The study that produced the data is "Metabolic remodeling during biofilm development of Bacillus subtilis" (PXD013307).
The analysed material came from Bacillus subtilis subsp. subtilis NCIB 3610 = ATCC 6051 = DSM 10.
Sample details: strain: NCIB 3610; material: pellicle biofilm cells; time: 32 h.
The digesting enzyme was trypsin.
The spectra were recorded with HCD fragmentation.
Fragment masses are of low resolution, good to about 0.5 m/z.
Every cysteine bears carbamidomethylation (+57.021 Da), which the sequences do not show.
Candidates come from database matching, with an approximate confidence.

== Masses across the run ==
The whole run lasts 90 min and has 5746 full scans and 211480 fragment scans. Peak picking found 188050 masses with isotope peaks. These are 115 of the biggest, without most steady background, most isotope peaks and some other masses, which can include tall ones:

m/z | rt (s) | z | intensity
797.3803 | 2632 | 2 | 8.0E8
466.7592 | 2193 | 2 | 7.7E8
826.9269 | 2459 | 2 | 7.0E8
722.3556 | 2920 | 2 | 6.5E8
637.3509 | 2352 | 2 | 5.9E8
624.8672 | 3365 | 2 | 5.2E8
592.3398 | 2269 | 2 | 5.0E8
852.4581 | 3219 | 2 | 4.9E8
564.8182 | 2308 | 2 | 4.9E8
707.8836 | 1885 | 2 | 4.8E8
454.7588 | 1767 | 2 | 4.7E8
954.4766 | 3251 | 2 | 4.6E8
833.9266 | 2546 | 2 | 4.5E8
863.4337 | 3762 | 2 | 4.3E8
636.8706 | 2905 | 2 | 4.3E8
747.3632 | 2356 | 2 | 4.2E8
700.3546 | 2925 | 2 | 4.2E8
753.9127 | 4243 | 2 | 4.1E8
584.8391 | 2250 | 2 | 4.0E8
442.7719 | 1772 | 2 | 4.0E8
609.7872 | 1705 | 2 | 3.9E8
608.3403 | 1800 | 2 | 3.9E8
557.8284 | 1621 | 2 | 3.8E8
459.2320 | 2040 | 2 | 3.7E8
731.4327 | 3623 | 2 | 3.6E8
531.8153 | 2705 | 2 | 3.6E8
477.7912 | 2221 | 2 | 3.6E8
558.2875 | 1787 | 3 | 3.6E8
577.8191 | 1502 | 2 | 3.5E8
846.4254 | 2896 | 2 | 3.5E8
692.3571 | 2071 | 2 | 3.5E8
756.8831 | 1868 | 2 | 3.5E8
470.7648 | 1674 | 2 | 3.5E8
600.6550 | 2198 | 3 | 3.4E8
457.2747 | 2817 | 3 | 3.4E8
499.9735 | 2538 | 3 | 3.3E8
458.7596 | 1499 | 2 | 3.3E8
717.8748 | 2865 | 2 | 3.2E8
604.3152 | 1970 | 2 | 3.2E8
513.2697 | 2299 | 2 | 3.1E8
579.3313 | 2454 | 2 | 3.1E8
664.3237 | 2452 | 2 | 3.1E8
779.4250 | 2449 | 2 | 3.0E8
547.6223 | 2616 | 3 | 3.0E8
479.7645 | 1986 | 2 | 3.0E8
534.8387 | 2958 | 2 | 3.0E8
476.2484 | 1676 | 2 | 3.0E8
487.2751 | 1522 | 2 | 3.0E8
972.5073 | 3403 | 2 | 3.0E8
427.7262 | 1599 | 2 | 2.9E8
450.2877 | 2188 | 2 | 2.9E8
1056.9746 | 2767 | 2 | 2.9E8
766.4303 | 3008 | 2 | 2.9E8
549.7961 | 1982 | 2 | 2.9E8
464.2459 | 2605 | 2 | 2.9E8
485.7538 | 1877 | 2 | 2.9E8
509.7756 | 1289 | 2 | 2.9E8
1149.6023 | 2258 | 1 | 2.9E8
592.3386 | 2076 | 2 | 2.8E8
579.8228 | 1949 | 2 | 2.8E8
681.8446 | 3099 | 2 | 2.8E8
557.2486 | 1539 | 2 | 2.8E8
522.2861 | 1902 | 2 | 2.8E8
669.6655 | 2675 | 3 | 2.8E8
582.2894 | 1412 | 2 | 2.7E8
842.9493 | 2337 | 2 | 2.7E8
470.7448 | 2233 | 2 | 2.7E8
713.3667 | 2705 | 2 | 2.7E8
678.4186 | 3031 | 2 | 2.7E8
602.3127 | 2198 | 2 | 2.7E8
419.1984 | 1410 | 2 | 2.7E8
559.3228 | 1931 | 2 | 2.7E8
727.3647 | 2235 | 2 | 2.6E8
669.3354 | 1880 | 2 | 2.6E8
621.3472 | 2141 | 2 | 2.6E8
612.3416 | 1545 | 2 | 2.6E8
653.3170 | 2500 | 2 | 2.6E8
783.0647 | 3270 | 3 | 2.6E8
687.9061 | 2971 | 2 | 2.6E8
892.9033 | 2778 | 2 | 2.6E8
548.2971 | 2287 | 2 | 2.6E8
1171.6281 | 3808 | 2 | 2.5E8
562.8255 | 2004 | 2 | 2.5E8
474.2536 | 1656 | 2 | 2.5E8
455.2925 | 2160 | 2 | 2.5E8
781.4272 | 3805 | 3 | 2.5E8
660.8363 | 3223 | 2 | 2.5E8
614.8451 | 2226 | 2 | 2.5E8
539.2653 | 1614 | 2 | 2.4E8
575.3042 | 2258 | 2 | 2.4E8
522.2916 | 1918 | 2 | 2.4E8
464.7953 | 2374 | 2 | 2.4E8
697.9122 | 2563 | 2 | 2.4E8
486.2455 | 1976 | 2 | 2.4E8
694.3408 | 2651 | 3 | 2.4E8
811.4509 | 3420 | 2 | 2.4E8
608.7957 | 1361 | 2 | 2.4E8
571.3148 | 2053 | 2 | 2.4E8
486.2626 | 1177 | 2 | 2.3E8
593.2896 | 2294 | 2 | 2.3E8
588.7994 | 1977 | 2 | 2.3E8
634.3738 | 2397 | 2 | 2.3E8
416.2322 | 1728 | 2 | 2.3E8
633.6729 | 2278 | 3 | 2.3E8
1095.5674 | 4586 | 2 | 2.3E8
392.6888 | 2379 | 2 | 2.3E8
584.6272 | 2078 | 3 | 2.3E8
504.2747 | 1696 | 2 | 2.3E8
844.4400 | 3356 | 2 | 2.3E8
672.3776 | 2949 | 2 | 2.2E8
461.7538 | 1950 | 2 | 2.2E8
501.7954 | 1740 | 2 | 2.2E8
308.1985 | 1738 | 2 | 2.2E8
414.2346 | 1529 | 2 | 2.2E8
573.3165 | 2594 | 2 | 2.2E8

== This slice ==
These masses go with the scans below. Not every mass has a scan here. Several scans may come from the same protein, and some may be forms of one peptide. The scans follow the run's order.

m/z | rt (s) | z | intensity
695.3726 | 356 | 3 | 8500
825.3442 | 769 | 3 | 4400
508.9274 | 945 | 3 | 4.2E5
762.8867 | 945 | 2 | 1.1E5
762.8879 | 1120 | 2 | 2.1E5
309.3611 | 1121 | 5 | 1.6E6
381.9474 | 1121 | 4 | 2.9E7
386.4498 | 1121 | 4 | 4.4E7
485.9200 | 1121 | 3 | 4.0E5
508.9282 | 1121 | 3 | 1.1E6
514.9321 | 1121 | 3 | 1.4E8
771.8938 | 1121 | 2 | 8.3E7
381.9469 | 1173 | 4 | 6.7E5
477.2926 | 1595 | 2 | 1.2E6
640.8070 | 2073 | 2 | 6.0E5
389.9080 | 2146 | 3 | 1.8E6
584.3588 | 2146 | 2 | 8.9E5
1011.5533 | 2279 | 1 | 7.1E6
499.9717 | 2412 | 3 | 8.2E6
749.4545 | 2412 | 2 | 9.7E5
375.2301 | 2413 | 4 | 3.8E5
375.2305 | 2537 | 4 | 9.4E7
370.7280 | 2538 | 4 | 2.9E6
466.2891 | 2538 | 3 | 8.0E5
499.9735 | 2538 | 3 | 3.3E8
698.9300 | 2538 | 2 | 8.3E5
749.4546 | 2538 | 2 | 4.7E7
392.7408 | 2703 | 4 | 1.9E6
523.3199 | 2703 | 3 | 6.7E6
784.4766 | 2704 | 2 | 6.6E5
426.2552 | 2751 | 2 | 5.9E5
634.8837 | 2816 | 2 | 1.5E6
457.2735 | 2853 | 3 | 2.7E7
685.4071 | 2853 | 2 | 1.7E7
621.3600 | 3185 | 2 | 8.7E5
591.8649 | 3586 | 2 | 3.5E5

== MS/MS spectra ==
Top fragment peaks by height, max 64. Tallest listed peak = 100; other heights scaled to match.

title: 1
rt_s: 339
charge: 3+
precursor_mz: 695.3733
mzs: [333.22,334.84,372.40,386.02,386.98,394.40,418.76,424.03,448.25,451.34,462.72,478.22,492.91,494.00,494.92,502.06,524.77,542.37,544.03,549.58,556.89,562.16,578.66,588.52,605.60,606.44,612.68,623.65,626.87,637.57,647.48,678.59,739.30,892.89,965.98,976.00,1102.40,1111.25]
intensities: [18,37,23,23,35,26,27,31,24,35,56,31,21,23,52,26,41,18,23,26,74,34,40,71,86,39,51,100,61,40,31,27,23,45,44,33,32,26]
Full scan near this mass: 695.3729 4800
Best candidate: no peptide assigned

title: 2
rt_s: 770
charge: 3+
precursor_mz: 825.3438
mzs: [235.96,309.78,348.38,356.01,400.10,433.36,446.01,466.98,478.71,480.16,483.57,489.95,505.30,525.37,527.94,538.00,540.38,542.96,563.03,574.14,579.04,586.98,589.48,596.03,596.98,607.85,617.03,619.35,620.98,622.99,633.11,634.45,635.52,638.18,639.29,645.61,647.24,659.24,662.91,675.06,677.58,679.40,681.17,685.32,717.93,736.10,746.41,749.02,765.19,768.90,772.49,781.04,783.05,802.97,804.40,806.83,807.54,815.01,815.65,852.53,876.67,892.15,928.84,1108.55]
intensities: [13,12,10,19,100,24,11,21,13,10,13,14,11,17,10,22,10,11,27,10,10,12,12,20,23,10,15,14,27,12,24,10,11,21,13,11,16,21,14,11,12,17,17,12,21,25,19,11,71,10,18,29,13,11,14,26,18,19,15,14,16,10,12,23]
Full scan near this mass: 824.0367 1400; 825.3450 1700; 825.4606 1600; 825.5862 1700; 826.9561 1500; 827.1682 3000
Best candidate: no peptide assigned

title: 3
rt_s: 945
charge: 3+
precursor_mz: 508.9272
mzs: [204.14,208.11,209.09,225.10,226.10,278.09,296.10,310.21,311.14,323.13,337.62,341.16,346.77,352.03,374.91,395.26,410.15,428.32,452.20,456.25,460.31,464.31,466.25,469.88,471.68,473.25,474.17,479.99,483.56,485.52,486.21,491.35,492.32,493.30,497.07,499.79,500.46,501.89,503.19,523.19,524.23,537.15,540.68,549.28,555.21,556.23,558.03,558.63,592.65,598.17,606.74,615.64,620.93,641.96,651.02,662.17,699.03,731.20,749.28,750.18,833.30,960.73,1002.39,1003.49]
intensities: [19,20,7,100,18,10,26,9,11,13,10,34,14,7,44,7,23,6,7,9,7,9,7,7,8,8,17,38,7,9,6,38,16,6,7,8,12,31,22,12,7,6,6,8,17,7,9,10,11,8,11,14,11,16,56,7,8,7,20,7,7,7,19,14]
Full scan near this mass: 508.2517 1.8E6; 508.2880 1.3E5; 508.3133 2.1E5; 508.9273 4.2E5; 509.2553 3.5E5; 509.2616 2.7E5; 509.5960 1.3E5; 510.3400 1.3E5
Best candidate: SHANIGT[Dehydrated]IGHVDHGK
Confidence: 0.85
Alternative assignments: anything else (prob. 0.15)
Source protein: Elongation factor Tu (tuf, P33166)
Ions assigned:
204.14  y2
341.16  y3
456.25  y4
555.21  y5
346.77  y6++
749.28  y7
374.91  y7++
473.25  y9++
1002.39  y10
501.89  y10++
558.63  y11++
615.64  y12++
651.02  y13++
479.99  y14+++
225.10  b2
296.10  b3
410.15  b4
523.19  b5
833.30  b9
486.21  b10++
592.65  b12++
537.15  y5-H2O
464.31  y9-H2O++
549.28  y11-H2O++
641.96  y13-H2O++
278.09  b3-H2O or y5++
323.13  y3-H2O or b7-H2O++
503.19  prec-H2O+++
556.23  y5 isotope
750.18  y7 isotope
1003.49  y10 isotope

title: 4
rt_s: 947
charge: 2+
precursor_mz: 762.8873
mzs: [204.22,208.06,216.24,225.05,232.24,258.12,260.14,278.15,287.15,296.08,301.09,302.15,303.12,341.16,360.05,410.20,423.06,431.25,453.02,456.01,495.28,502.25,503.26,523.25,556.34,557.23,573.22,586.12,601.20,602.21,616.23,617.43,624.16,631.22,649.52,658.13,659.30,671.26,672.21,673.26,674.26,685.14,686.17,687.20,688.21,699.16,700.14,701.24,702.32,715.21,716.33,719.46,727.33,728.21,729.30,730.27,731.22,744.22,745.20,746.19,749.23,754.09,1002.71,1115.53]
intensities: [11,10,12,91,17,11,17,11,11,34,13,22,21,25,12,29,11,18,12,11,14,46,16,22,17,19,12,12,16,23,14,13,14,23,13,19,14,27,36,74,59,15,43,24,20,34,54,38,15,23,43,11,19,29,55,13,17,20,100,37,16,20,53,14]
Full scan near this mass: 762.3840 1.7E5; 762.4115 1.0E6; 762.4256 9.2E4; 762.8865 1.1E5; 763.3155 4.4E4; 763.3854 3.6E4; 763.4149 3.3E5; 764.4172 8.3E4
Best candidate: SHANIGTIGHVD[Dehydrated]HGK
Confidence: 0.50
Alternative assignments: SHANIGT[Dehydrated]IGHVDHGK (prob. 0.30); anything else (prob. 0.20)
Localization is not certain.
Source protein: Elongation factor Tu (tuf, P33166), if the peptide is right
Ions assigned, assuming the first:
204.22  y2
341.16  y3
731.22  y7
502.25  y10++
1115.53  y11
719.46  y14++
225.05  b2
296.08  b3
410.20  b4
523.25  b5
278.15  b3-H2O
495.28  a5
754.09  prec-H2O++

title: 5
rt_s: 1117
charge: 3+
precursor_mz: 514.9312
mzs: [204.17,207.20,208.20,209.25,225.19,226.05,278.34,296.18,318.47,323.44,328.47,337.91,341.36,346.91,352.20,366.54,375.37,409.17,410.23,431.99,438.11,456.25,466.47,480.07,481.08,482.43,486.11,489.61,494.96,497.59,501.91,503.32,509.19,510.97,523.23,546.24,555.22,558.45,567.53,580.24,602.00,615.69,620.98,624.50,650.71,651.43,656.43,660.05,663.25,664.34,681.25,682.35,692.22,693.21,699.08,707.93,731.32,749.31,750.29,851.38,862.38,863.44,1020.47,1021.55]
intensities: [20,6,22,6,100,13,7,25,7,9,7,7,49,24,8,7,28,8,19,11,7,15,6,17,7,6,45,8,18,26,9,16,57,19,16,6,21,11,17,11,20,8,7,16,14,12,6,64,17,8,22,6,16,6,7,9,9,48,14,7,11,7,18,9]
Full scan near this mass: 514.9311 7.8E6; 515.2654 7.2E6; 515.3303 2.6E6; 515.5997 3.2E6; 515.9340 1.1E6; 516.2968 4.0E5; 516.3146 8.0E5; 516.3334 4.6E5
Relative to scan 3, the neutral mass is about 18.01 Da heavier. Shared peaks include scan 3's b4, b5, y2, y4, y5, y6++, y7 and y7++. Moved by the same mass, divided by the ion's charge: that scan's b9 to 851.38, b10++ to 494.96, b12++ to 602.00, y9++ to 482.43, y10 to 1020.47.
Best candidate: SHANIGTIGHVDHGK
Confidence: 0.99
Source protein: Elongation factor Tu (tuf, P33166)
Ions assigned:
204.17  y2
456.25  y4
555.22  y5
692.22  y6
346.91  y6++
749.31  y7
375.37  y7++
862.38  y8
431.99  y8++
482.43  y9++
1020.47  y10
510.97  y10++
567.53  y11++
624.50  y12++
660.05  y13++
486.11  y14+++
225.19  b2
296.18  b3
410.23  b4
523.23  b5
580.24  b6
681.25  b7
851.38  b9
494.96  b10++
602.00  b12++
699.08  b14++
438.11  y4-H2O
501.91  y10-H2O++
558.45  y11-H2O++
207.20  b2-H2O
341.36  b7++ or y3
509.19  prec-H2O+++
682.35  b7 isotope
693.21  y6 isotope
750.29  y7 isotope
863.44  y8 isotope
1021.55  y10 isotope

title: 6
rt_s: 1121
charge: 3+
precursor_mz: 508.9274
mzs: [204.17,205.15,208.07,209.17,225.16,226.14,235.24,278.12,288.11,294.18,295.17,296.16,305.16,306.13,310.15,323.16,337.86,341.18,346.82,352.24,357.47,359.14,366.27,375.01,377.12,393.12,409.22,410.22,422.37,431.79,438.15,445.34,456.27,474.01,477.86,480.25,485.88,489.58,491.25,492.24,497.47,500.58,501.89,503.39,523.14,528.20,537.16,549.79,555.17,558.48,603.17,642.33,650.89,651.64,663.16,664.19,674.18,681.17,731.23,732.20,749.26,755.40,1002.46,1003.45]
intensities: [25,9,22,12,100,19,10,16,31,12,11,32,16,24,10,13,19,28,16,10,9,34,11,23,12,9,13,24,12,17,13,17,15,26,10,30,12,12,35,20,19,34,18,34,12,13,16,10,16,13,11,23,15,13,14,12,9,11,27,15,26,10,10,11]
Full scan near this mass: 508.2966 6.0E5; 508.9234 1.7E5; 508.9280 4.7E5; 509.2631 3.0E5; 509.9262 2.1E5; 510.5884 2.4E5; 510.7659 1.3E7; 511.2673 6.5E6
Best candidate: SHANIGTIGHVD[Dehydrated]HGK
Confidence: 0.40
Alternative assignments: SHANIGT[Dehydrated]IGHVDHGK (prob. 0.30); anything else (prob. 0.30)
Localization is not certain.
Source protein: Elongation factor Tu (tuf, P33166), if the peptide is right
Ions assigned, assuming the first:
204.17  y2
341.18  y3
438.15  y4
537.16  y5
337.86  y6++
366.27  y7++
1002.46  y10
501.89  y10++
558.48  y11++
650.89  y13++
480.25  y14+++
225.16  b2
296.16  b3
410.22  b4
278.12  b3-H2O
485.88  b10-H2O++

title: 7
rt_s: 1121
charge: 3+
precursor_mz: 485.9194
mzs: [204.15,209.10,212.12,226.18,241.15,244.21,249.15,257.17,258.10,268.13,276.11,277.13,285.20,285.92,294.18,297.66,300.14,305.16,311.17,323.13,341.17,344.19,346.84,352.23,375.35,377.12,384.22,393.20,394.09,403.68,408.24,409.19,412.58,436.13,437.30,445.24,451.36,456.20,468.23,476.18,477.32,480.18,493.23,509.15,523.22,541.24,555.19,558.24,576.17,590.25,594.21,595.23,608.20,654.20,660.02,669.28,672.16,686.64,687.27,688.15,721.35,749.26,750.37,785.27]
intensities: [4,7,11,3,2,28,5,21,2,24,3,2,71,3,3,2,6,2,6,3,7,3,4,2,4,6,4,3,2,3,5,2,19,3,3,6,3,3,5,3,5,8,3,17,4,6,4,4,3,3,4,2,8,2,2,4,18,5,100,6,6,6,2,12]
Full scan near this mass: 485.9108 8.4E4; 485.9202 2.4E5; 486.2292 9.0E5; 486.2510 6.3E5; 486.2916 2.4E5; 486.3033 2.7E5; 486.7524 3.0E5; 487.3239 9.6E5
Compared with scan 5, this peptide measures about 87.04 Da lighter. The two peak together, so the shorter may have broken off the longer in the ion source. The peaks in common include that scan's y2, y4, y5 and y7. Shifted by that mass: scan 5's b3 to 209.10 (b2 here), b5 to 436.13 (b4 here), b6 to 493.23 (b5 here), b7 to 594.21 (b6 here).
Best candidate: HANIGTIGHVDHGK
Confidence: 0.90
Source protein: Elongation factor Tu (tuf, P33166)
Ions assigned:
204.15  y2
341.17  y3
456.20  y4
555.19  y5
749.26  y7
209.10  b2
436.13  b4
493.23  b5
594.21  b6
480.18  prec-H2O+++
750.37  y7 isotope

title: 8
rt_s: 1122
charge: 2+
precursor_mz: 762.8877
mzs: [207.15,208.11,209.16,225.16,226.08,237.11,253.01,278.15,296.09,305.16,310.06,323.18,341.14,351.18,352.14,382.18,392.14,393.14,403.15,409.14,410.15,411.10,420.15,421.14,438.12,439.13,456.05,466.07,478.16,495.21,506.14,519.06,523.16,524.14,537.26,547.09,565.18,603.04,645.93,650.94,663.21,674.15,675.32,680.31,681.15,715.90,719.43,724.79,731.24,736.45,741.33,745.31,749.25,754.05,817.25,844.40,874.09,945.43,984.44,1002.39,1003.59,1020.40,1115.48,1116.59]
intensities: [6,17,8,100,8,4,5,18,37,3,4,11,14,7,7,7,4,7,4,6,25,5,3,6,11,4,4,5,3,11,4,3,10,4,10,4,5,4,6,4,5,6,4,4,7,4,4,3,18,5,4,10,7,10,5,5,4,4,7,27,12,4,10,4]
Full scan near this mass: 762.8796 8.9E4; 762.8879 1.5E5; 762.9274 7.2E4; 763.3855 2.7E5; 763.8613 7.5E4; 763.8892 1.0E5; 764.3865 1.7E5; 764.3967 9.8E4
The same neutral mass as scan 3, in a different charge state, but 3 min later. A modification may sit on another residue here, which would move the fragments between the two sites. Recurring here: that scan's b2, b3, b4, b5, y3 and y10.
Best candidate: SHANIGTIGHVD[Dehydrated]HGK
Confidence: 0.85
Alternative assignments: anything else (prob. 0.15)
Source protein: Elongation factor Tu (tuf, P33166)
Ions assigned:
341.14  y3
438.12  y4
537.26  y5
674.15  y6
731.24  y7
844.40  y8
945.43  y9
1002.39  y10
1115.48  y11
719.43  y14++
225.16  b2
296.09  b3
410.15  b4
523.16  b5
323.18  y3-H2O
420.15  y4-H2O
421.14  y4-NH3
984.44  y10-H2O
207.15  b2-H2O
278.15  b3-H2O
392.14  b4-H2O
393.14  b4-NH3
506.14  b5-NH3
663.21  b7-H2O
382.18  a4
495.21  a5
754.05  prec-H2O++
411.10  b4 isotope
439.13  y4 isotope
524.14  b5 isotope
1003.59  y10 isotope
1116.59  y11 isotope

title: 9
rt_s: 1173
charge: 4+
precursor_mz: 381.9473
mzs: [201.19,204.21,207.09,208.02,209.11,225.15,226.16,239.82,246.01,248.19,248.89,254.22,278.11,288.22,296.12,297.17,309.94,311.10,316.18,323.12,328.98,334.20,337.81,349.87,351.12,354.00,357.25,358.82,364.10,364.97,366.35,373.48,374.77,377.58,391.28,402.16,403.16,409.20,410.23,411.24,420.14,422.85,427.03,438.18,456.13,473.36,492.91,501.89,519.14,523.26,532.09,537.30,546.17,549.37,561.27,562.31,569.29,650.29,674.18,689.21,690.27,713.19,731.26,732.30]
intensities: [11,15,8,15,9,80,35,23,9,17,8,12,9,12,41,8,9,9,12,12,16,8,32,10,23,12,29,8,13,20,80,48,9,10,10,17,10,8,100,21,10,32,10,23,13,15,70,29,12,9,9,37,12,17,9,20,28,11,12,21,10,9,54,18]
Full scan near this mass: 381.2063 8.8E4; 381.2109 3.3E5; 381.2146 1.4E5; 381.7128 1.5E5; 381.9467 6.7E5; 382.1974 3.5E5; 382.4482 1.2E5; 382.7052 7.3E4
Best candidate: unknown

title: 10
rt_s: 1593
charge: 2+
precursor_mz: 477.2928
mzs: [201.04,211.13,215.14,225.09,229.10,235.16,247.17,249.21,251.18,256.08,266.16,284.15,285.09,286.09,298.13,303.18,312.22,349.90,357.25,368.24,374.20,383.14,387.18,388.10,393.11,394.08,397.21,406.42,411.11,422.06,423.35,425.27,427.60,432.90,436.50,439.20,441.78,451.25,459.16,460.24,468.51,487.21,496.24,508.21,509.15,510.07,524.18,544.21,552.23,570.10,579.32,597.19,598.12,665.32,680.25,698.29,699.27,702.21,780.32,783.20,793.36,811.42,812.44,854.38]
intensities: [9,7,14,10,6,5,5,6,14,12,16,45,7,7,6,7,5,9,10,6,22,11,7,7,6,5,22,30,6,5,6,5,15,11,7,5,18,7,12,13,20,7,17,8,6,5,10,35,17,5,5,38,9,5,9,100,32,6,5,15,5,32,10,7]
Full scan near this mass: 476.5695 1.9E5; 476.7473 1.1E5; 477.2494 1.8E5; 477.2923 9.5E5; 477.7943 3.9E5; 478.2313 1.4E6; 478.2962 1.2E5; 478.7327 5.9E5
Best candidate: AAITTVLHK
Confidence: 0.99
Source protein: Elongation factor Tu (tuf, P33166)
Ions assigned:
284.15  y2
397.21  y3
496.24  y4
597.19  y5
698.29  y6
349.90  y6++
811.42  y7
406.42  y7++
441.78  y8++
256.08  b3
357.25  b4
266.16  y2-H2O
579.32  y5-H2O
793.36  y7-H2O
468.51  prec-H2O++
598.12  y5 isotope
699.27  y6 isotope
812.44  y7 isotope

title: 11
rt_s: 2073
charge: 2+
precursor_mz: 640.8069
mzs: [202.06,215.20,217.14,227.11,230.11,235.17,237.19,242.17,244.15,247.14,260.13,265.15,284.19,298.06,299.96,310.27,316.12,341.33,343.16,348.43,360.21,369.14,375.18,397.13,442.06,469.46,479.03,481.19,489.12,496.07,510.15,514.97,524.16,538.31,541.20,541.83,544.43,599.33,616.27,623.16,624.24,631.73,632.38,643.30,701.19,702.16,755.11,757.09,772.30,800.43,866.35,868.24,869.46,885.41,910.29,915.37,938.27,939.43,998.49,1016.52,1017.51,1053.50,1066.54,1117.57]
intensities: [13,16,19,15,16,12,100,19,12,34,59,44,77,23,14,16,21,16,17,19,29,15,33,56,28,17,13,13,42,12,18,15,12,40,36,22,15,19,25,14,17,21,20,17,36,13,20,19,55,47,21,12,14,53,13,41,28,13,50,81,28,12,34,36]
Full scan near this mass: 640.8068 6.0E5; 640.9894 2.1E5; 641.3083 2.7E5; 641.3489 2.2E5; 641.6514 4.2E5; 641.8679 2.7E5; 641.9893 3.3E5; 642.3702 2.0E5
Best candidate: YTTDVYYDIK
Confidence: 0.99
Source protein: Protein SapB (sapB, Q45514)
Ions assigned:
260.13  y2
375.18  y3
538.31  y4
701.19  y5
800.43  y6
915.37  y7
1016.52  y8
1117.57  y9
265.15  b2
481.19  b4
242.17  y2-H2O
247.14  b2-H2O
237.19  a2
631.73  prec-H2O++
702.16  y5 isotope
1017.51  y8 isotope

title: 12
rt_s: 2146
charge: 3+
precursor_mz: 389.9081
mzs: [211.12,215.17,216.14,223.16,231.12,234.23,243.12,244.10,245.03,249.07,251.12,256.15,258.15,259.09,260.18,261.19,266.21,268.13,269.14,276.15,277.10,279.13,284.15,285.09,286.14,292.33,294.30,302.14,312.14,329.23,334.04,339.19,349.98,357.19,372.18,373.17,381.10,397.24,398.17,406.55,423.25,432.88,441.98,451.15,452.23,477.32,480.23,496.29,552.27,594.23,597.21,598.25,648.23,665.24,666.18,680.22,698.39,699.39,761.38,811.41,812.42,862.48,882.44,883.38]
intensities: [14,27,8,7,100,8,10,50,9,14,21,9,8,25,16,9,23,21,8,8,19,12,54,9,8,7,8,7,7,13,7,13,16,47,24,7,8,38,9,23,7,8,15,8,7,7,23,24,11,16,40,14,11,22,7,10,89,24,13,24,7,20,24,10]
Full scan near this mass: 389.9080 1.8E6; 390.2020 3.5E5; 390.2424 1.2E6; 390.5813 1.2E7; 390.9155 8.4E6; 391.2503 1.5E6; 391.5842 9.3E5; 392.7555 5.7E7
Against scan 10, this peptide measures about 214.13 Da heavier. The peaks in common include scan 10's y3, y4, y5, y6, y6++, y7, y7++ and y8++.
Best candidate: LTAAITTVLHK
Confidence: 0.99
Source protein: Elongation factor Tu (tuf, P33166)
Ions assigned:
284.15  y2
397.24  y3
496.29  y4
597.21  y5
698.39  y6
349.98  y6++
811.41  y7
406.55  y7++
882.44  y8
441.98  y8++
477.32  y9++
215.17  b2
357.19  b4
432.88  y8-H2O++
268.13  b3-H2O
339.19  b4-H2O
277.10  b6-H2O++
258.15  a3
329.23  a4
398.17  y3 isotope
598.25  y5 isotope
699.39  y6 isotope
812.42  y7 isotope
883.38  y8 isotope

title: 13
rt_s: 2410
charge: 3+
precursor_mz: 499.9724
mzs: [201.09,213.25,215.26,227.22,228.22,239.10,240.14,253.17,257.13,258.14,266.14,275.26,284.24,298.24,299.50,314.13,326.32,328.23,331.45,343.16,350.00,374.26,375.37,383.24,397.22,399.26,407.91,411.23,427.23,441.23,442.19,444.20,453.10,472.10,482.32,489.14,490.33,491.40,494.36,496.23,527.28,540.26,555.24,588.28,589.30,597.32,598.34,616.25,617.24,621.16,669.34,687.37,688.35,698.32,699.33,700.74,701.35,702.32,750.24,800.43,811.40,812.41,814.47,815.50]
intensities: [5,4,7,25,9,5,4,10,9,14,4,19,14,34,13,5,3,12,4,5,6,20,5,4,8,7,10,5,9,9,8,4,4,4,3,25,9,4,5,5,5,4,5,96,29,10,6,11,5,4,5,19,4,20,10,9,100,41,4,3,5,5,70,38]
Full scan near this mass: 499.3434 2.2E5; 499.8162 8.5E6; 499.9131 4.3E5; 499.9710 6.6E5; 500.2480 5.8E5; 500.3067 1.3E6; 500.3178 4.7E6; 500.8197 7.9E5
Against scan 12, the neutral mass is about 330.19 Da heavier. Recurring here: that scan's y2, y3, y4, y5, y6 and y7. Shifted by that mass: scan 12's b4 to 687.37 (b7 here).
Best candidate: KTTLTAAITTVLHK
Confidence: 0.90
Source protein: Elongation factor Tu (tuf, P33166)
Ions assigned:
284.24  y2
397.22  y3
496.23  y4
597.32  y5
698.32  y6
811.40  y7
444.20  b4
616.25  b6
687.37  b7
800.43  b8
266.14  y2-H2O
314.13  b3-NH3
427.23  b4-NH3
527.28  b5-H2O
617.24  b6 isotope
688.35  b7 isotope
699.33  y6 isotope

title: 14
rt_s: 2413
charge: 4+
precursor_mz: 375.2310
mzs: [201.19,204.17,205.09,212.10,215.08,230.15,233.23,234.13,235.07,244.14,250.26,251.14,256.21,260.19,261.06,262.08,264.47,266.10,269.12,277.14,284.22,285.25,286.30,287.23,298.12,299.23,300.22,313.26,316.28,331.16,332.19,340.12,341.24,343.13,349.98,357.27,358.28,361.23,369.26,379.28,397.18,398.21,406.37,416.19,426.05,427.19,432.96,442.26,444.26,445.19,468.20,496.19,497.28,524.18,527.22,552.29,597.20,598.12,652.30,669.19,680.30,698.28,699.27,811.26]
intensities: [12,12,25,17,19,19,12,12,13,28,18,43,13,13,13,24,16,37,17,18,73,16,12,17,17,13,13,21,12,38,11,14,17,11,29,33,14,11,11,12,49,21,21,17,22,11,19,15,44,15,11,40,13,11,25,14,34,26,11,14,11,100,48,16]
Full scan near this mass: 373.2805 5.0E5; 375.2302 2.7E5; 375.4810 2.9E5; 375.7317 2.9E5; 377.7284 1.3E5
The same neutral mass as scan 13, in a different charge state and at about the same time. Shared peaks include scan 13's b4, y2, y3, y4, y5 and y6.
Best candidate: KTTLTAAITTVLHK
Confidence: 0.99
Source protein: Elongation factor Tu (tuf, P33166)
Ions assigned:
284.22  y2
397.18  y3
496.19  y4
597.20  y5
698.28  y6
406.37  y7++
230.15  b2
331.16  b3
444.26  b4
266.10  y2-H2O
212.10  b2-H2O
445.19  b4 isotope
497.28  y4 isotope
699.27  y6 isotope

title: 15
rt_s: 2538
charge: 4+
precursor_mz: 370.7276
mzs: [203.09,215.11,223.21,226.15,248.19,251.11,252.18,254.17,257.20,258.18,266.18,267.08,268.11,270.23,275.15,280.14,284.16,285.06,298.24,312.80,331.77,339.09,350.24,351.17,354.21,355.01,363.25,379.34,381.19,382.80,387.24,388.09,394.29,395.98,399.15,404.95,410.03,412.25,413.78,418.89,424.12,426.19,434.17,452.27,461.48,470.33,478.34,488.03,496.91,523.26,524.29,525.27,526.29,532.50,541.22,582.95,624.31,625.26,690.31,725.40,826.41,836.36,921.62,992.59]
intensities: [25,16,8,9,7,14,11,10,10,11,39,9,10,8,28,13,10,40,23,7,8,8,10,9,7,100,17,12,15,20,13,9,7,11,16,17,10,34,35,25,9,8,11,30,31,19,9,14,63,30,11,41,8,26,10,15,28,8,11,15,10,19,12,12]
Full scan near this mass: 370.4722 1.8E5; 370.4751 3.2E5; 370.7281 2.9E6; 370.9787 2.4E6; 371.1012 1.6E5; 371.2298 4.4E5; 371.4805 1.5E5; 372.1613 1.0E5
Best candidate: no confident match

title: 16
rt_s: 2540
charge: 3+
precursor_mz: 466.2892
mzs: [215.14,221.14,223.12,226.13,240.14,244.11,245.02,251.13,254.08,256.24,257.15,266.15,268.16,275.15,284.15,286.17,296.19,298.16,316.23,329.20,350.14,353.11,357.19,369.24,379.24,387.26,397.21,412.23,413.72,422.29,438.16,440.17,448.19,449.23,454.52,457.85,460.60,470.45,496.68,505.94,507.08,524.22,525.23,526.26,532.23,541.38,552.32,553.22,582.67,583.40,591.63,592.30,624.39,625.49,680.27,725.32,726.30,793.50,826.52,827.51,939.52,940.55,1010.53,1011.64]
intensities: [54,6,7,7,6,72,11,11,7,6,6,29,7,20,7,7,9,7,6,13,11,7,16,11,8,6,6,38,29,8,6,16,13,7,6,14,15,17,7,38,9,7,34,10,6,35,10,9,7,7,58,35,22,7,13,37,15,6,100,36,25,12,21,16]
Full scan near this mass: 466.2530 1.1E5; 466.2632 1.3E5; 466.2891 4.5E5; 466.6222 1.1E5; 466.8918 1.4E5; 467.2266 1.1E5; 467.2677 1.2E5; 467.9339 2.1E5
Against scan 12, this peptide measures about 229.14 Da heavier. Moved by the same mass, divided by the ion's charge: that scan's y4 to 725.32 (y6 here), y5 to 826.52 (y7 here), y9++ to 591.63 (y11++ here).
Best candidate: TLTAAITTVLHKK
Confidence: 0.99
Source protein: Elongation factor Tu (tuf, P33166)
Ions assigned:
275.15  y2
412.23  y3
525.23  y4
624.39  y5
725.32  y6
826.52  y7
413.72  y7++
939.52  y8
470.45  y8++
1010.53  y9
505.94  y9++
541.38  y10++
591.63  y11++
215.14  b2
316.23  b3
286.17  b6++
532.23  y10-H2O++
298.16  b3-H2O
369.24  b4-H2O
440.17  b5-H2O
460.60  prec-H2O+++
526.26  y4 isotope
625.49  y5 isotope
726.30  y6 isotope
827.51  y7 isotope
940.55  y8 isotope
1011.64  y9 isotope

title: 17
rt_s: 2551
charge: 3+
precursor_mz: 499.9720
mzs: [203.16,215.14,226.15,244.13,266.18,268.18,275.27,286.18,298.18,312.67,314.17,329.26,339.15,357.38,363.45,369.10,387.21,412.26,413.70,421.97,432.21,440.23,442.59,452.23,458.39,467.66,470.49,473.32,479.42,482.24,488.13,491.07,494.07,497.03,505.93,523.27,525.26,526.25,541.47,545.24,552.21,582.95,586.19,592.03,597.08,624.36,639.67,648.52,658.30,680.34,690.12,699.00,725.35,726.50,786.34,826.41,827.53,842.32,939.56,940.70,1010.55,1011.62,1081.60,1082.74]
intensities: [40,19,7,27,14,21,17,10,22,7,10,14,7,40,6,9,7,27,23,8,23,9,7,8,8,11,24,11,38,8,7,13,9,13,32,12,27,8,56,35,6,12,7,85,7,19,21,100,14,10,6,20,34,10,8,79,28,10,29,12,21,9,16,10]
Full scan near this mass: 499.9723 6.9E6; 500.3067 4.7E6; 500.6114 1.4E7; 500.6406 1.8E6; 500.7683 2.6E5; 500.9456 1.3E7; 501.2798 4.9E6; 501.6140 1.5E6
Against scan 16, the neutral mass is about 101.05 Da heavier. The two peak together, so the shorter may have broken off the longer in the ion source. The peaks in common include scan 16's y7, y7++, y8, y8++, y9, y9++, y10++ and y11++.
Best candidate: TTLTAAITTVLHKK
Confidence: 0.99
Source protein: Elongation factor Tu (tuf, P33166)
Ions assigned:
275.27  y2
412.26  y3
525.26  y4
624.36  y5
312.67  y5++
725.35  y6
363.45  y6++
826.41  y7
413.70  y7++
939.56  y8
470.49  y8++
1010.55  y9
505.93  y9++
1081.60  y10
541.47  y10++
592.03  y11++
648.52  y12++
699.00  y13++
203.16  b2
488.13  b5
387.21  b8++
582.95  y11-H2O++
298.18  b3-H2O
494.07  prec-H2O+++
526.25  y4 isotope
726.50  y6 isotope
827.53  y7 isotope
940.70  y8 isotope
1011.62  y9 isotope
1082.74  y10 isotope

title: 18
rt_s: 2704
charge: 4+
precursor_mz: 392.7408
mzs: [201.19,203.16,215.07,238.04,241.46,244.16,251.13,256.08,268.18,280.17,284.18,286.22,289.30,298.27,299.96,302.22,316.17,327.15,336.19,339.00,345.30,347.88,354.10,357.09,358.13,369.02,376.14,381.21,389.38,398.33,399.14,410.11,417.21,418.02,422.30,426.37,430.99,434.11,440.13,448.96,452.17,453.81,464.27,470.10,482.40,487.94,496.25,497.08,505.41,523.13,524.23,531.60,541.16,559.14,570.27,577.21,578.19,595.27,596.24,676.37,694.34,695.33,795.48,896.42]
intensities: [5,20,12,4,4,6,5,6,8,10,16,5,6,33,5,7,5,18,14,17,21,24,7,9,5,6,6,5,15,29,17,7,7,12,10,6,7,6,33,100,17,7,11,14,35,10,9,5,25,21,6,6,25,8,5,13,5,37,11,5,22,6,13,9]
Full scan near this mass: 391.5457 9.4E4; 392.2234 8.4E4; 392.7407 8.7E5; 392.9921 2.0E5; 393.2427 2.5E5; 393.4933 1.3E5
Against scan 17, this peptide measures about 70.04 Da heavier. Shared peaks include scan 17's b2. Shifted by that mass, divided by the ion's charge: that scan's y2 to 345.30, y3 to 482.40, y4 to 595.27, y5 to 694.34, y5++ to 347.88.
Best candidate: TTLTAAITTVLHK[Butyryl]K
Confidence: 0.85
Alternative assignments: anything else (prob. 0.15)
Source protein: Elongation factor Tu (tuf, P33166)
Ions assigned:
345.30  y2
482.40  y3
595.27  y4
694.34  y5
347.88  y5++
795.48  y6
398.33  y6++
896.42  y7
448.96  y7++
505.41  y8++
203.16  b2
316.17  b3
417.21  b4
559.14  b6
464.27  y3-H2O
298.27  y4++ or b3-H2O
541.16  y9++ or b6-H2O
596.24  y4 isotope
695.33  y5 isotope

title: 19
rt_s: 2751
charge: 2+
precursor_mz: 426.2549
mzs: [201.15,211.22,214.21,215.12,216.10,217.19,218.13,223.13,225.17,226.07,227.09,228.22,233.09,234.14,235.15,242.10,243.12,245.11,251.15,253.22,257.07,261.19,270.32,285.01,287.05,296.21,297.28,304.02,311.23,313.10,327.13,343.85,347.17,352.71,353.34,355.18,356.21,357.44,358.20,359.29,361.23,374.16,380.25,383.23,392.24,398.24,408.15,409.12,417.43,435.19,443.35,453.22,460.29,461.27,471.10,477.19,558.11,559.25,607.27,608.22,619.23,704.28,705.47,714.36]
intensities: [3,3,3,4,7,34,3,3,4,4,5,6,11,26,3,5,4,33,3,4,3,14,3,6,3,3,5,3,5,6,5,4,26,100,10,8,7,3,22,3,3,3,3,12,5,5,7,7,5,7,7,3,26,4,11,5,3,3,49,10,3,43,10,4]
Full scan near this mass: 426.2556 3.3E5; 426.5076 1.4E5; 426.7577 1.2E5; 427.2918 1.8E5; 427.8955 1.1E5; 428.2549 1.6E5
Best candidate: FPFIISK
Confidence: 0.99
Source protein: Uncharacterized protein YbfN (ybfN, O31454)
Ions assigned:
234.14  y2
347.17  y3
460.29  y4
607.27  y5
704.28  y6
352.71  y6++
245.11  b2
392.24  b3
216.10  y2-H2O
227.09  b2-H2O
374.16  b3-H2O
217.19  a2
461.27  y4 isotope
608.22  y5 isotope

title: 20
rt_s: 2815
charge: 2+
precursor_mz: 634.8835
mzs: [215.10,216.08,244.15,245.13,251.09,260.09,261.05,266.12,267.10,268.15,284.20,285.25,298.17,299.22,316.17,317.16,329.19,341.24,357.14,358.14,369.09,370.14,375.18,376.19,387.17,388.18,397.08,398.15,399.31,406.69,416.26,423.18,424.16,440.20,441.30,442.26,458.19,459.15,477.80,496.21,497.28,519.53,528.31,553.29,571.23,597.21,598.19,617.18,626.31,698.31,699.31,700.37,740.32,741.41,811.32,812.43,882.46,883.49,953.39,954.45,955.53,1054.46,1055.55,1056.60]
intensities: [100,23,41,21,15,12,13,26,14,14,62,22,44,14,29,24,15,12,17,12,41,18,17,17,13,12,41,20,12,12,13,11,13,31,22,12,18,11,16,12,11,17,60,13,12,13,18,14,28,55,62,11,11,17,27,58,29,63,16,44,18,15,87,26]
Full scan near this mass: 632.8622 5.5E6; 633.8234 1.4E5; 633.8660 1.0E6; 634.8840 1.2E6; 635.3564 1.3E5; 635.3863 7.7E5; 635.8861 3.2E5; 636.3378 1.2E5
Against scan 12, the neutral mass is about 101.05 Da heavier. Shared peaks include scan 12's y2, y3, y4, y5, y6, y7 and y8. Moved by the same mass, divided by the ion's charge: that scan's b2 to 316.17 (b3 here), b4 to 458.19 (b5 here), y9++ to 528.31 (y10++ here).
Best candidate: TLTAAITTVLHK
Confidence: 0.99
Source protein: Elongation factor Tu (tuf, P33166)
Ions assigned:
284.20  y2
397.08  y3
496.21  y4
597.21  y5
698.31  y6
811.32  y7
882.46  y8
953.39  y9
1054.46  y10
528.31  y10++
215.10  b2
316.17  b3
387.17  b4
458.19  b5
571.23  b6
266.12  y2-H2O
298.17  b3-H2O
369.09  b4-H2O
440.20  b5-H2O
553.29  b6-H2O

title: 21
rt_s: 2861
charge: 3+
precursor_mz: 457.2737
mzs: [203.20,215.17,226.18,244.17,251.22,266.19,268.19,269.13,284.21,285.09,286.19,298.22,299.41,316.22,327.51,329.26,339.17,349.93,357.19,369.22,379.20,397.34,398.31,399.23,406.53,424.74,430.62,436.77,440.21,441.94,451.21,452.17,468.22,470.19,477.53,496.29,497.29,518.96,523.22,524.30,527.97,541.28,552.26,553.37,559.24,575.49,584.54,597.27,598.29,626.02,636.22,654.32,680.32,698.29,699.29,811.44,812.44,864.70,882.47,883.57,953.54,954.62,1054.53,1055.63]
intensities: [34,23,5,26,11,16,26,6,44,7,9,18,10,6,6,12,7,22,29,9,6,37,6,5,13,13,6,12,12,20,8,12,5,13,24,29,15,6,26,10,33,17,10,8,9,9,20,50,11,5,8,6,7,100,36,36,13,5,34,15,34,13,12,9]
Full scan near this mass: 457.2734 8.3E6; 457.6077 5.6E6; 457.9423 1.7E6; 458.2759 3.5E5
Compared with scan 20, the neutral mass is about 101.05 Da heavier. Shared peaks include scan 20's y4, y5, y6, y7, y8, y9, y10 and y10++. Shifted by that mass: scan 20's b2 to 316.22 (b3 here), b5 to 559.24 (b6 here).
Best candidate: TTLTAAITTVLHK
Confidence: 0.99
Source protein: Elongation factor Tu (tuf, P33166)
Ions assigned:
284.21  y2
397.34  y3
496.29  y4
597.27  y5
698.29  y6
349.93  y6++
811.44  y7
406.53  y7++
882.47  y8
441.94  y8++
953.54  y9
477.53  y9++
1054.53  y10
527.97  y10++
584.54  y11++
203.20  b2
316.22  b3
559.24  b6
266.19  y2-H2O
379.20  y3-H2O
680.32  y6-H2O
468.22  y9-H2O++
518.96  y10-H2O++
575.49  y11-H2O++
626.02  y12-H2O++
298.22  b3-H2O
470.19  b5-H2O
541.28  b6-H2O
654.32  b7-H2O
398.31  y3 isotope
598.29  y5 isotope
699.29  y6 isotope
812.44  y7 isotope
883.57  y8 isotope
954.62  y9 isotope
1055.63  y10 isotope

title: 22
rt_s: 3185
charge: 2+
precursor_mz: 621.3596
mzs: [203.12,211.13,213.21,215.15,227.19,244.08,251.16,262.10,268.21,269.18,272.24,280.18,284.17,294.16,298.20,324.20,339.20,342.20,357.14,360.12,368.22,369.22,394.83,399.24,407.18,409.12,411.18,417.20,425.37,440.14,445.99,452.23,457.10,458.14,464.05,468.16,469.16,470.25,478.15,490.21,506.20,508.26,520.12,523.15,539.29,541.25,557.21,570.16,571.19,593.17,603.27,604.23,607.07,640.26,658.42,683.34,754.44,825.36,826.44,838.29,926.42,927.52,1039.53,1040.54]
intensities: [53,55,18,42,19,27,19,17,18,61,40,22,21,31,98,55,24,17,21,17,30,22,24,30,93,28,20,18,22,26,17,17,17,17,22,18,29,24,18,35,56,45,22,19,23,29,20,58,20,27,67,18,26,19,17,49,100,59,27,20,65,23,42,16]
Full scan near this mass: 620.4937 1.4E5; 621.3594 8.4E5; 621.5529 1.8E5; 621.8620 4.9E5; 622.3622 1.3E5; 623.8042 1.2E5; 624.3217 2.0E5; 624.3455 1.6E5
Compared with scan 21, this peptide measures about 128.09 Da lighter. The peaks in common include scan 21's b2. Shifted by that mass: scan 21's y3 to 269.18 (y2 here), y4 to 368.22 (y3 here), y5 to 469.16 (y4 here), y6 to 570.16 (y5 here), y7 to 683.34 (y6 here).
Best candidate: TTLTAAITTVLH
Confidence: 0.99
Source protein: Elongation factor Tu (tuf, P33166)
Ions assigned:
269.18  y2
368.22  y3
469.16  y4
570.16  y5
683.34  y6
342.20  y6++
754.44  y7
825.36  y8
926.42  y9
1039.53  y10
203.12  b2
417.20  b4
251.16  y2-H2O
298.20  b3-H2O
399.24  b4-H2O
541.25  b6-H2O
571.19  y5 isotope
826.44  y8 isotope
927.52  y9 isotope
1040.54  y10 isotope

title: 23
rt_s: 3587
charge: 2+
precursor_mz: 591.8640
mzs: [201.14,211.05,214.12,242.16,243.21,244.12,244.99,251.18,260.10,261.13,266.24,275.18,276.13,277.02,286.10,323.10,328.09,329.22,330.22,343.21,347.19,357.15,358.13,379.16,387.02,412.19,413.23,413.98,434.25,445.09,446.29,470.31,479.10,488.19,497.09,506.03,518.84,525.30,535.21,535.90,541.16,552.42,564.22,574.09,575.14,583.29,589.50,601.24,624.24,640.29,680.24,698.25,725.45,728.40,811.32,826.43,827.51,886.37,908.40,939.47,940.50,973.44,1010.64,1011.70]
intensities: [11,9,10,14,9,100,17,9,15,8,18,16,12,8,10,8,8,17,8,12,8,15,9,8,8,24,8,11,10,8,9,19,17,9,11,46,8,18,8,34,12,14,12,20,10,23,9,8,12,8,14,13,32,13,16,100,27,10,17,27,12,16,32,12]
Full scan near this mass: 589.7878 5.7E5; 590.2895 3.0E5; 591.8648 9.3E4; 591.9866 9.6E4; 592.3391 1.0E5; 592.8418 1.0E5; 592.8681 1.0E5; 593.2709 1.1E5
Relative to scan 16, the neutral mass is about 214.13 Da lighter. Recurring here: scan 16's y4, y5, y6, y7, y8, y8++, y9 and y9++.
Best candidate: TAAITTVLHKK
Confidence: 0.99
Source protein: Elongation factor Tu (tuf, P33166)
Ions assigned:
275.18  y2
412.19  y3
525.30  y4
624.24  y5
725.45  y6
826.43  y7
939.47  y8
470.31  y8++
1010.64  y9
506.03  y9++
244.12  b3
357.15  b4
908.40  b9
640.29  b7-H2O
329.22  a4
541.16  b6-H2O or y10++
413.23  y3 isotope
827.51  y7 isotope
940.50  y8 isotope
1011.70  y9 isotope

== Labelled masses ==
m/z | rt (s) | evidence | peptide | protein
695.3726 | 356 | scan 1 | not assigned | -
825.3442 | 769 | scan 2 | not assigned | -
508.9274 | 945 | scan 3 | SHANIGT[Dehydrated]IGHVDHGK | tuf
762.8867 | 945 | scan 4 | SHANIGTIGHVD[Dehydrated]HGK (only a guess) | tuf, if the peptide is right
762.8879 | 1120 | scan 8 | SHANIGTIGHVD[Dehydrated]HGK | tuf
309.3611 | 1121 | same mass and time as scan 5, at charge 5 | SHANIGTIGHVDHGK | tuf
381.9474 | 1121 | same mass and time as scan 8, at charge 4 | SHANIGTIGHVD[Dehydrated]HGK | tuf
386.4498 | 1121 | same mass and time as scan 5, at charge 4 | SHANIGTIGHVDHGK | tuf
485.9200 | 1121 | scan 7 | HANIGTIGHVDHGK | tuf
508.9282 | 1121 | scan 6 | SHANIGTIGHVD[Dehydrated]HGK (only a guess) | tuf, if the peptide is right
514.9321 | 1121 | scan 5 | SHANIGTIGHVDHGK | tuf
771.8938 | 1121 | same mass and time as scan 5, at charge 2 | SHANIGTIGHVDHGK | tuf
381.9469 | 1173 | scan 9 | not assigned | -
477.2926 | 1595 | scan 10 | AAITTVLHK | tuf
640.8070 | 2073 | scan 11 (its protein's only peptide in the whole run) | YTTDVYYDIK | sapB (rests on one peptide)
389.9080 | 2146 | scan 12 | LTAAITTVLHK | tuf
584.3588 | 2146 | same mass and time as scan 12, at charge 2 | LTAAITTVLHK | tuf
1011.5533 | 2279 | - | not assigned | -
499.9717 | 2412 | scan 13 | KTTLTAAITTVLHK | tuf
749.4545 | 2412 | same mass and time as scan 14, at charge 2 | KTTLTAAITTVLHK | tuf
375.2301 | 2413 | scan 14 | KTTLTAAITTVLHK | tuf
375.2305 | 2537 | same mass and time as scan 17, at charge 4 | TTLTAAITTVLHKK | tuf
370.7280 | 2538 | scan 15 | not assigned | -
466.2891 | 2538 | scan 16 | TLTAAITTVLHKK | tuf
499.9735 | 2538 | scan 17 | TTLTAAITTVLHKK | tuf
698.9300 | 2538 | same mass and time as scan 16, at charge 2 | TLTAAITTVLHKK | tuf
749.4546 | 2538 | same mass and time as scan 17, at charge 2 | TTLTAAITTVLHKK | tuf
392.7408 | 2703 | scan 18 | TTLTAAITTVLHK[Butyryl]K | tuf
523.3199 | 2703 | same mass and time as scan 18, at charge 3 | TTLTAAITTVLHK[Butyryl]K | tuf
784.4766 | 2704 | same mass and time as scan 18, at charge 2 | TTLTAAITTVLHK[Butyryl]K | tuf
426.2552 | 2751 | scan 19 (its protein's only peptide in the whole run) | FPFIISK | ybfN (rests on one peptide)
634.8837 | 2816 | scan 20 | TLTAAITTVLHK | tuf
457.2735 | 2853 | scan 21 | TTLTAAITTVLHK | tuf
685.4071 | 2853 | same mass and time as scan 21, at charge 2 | TTLTAAITTVLHK | tuf
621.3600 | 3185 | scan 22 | TTLTAAITTVLH | tuf
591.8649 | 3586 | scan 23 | TAAITTVLHKK | tuf

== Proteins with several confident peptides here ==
- Scans 3, 5, 7, 8, 10, 12, 13, 14, 16, 17, 18, 20, 21, 22 and 23: 11 peptides of Elongation factor Tu (tuf, P33166). These scans cover residues 11-39 of its 396 residues. Scans 4 and 6 may belong here too.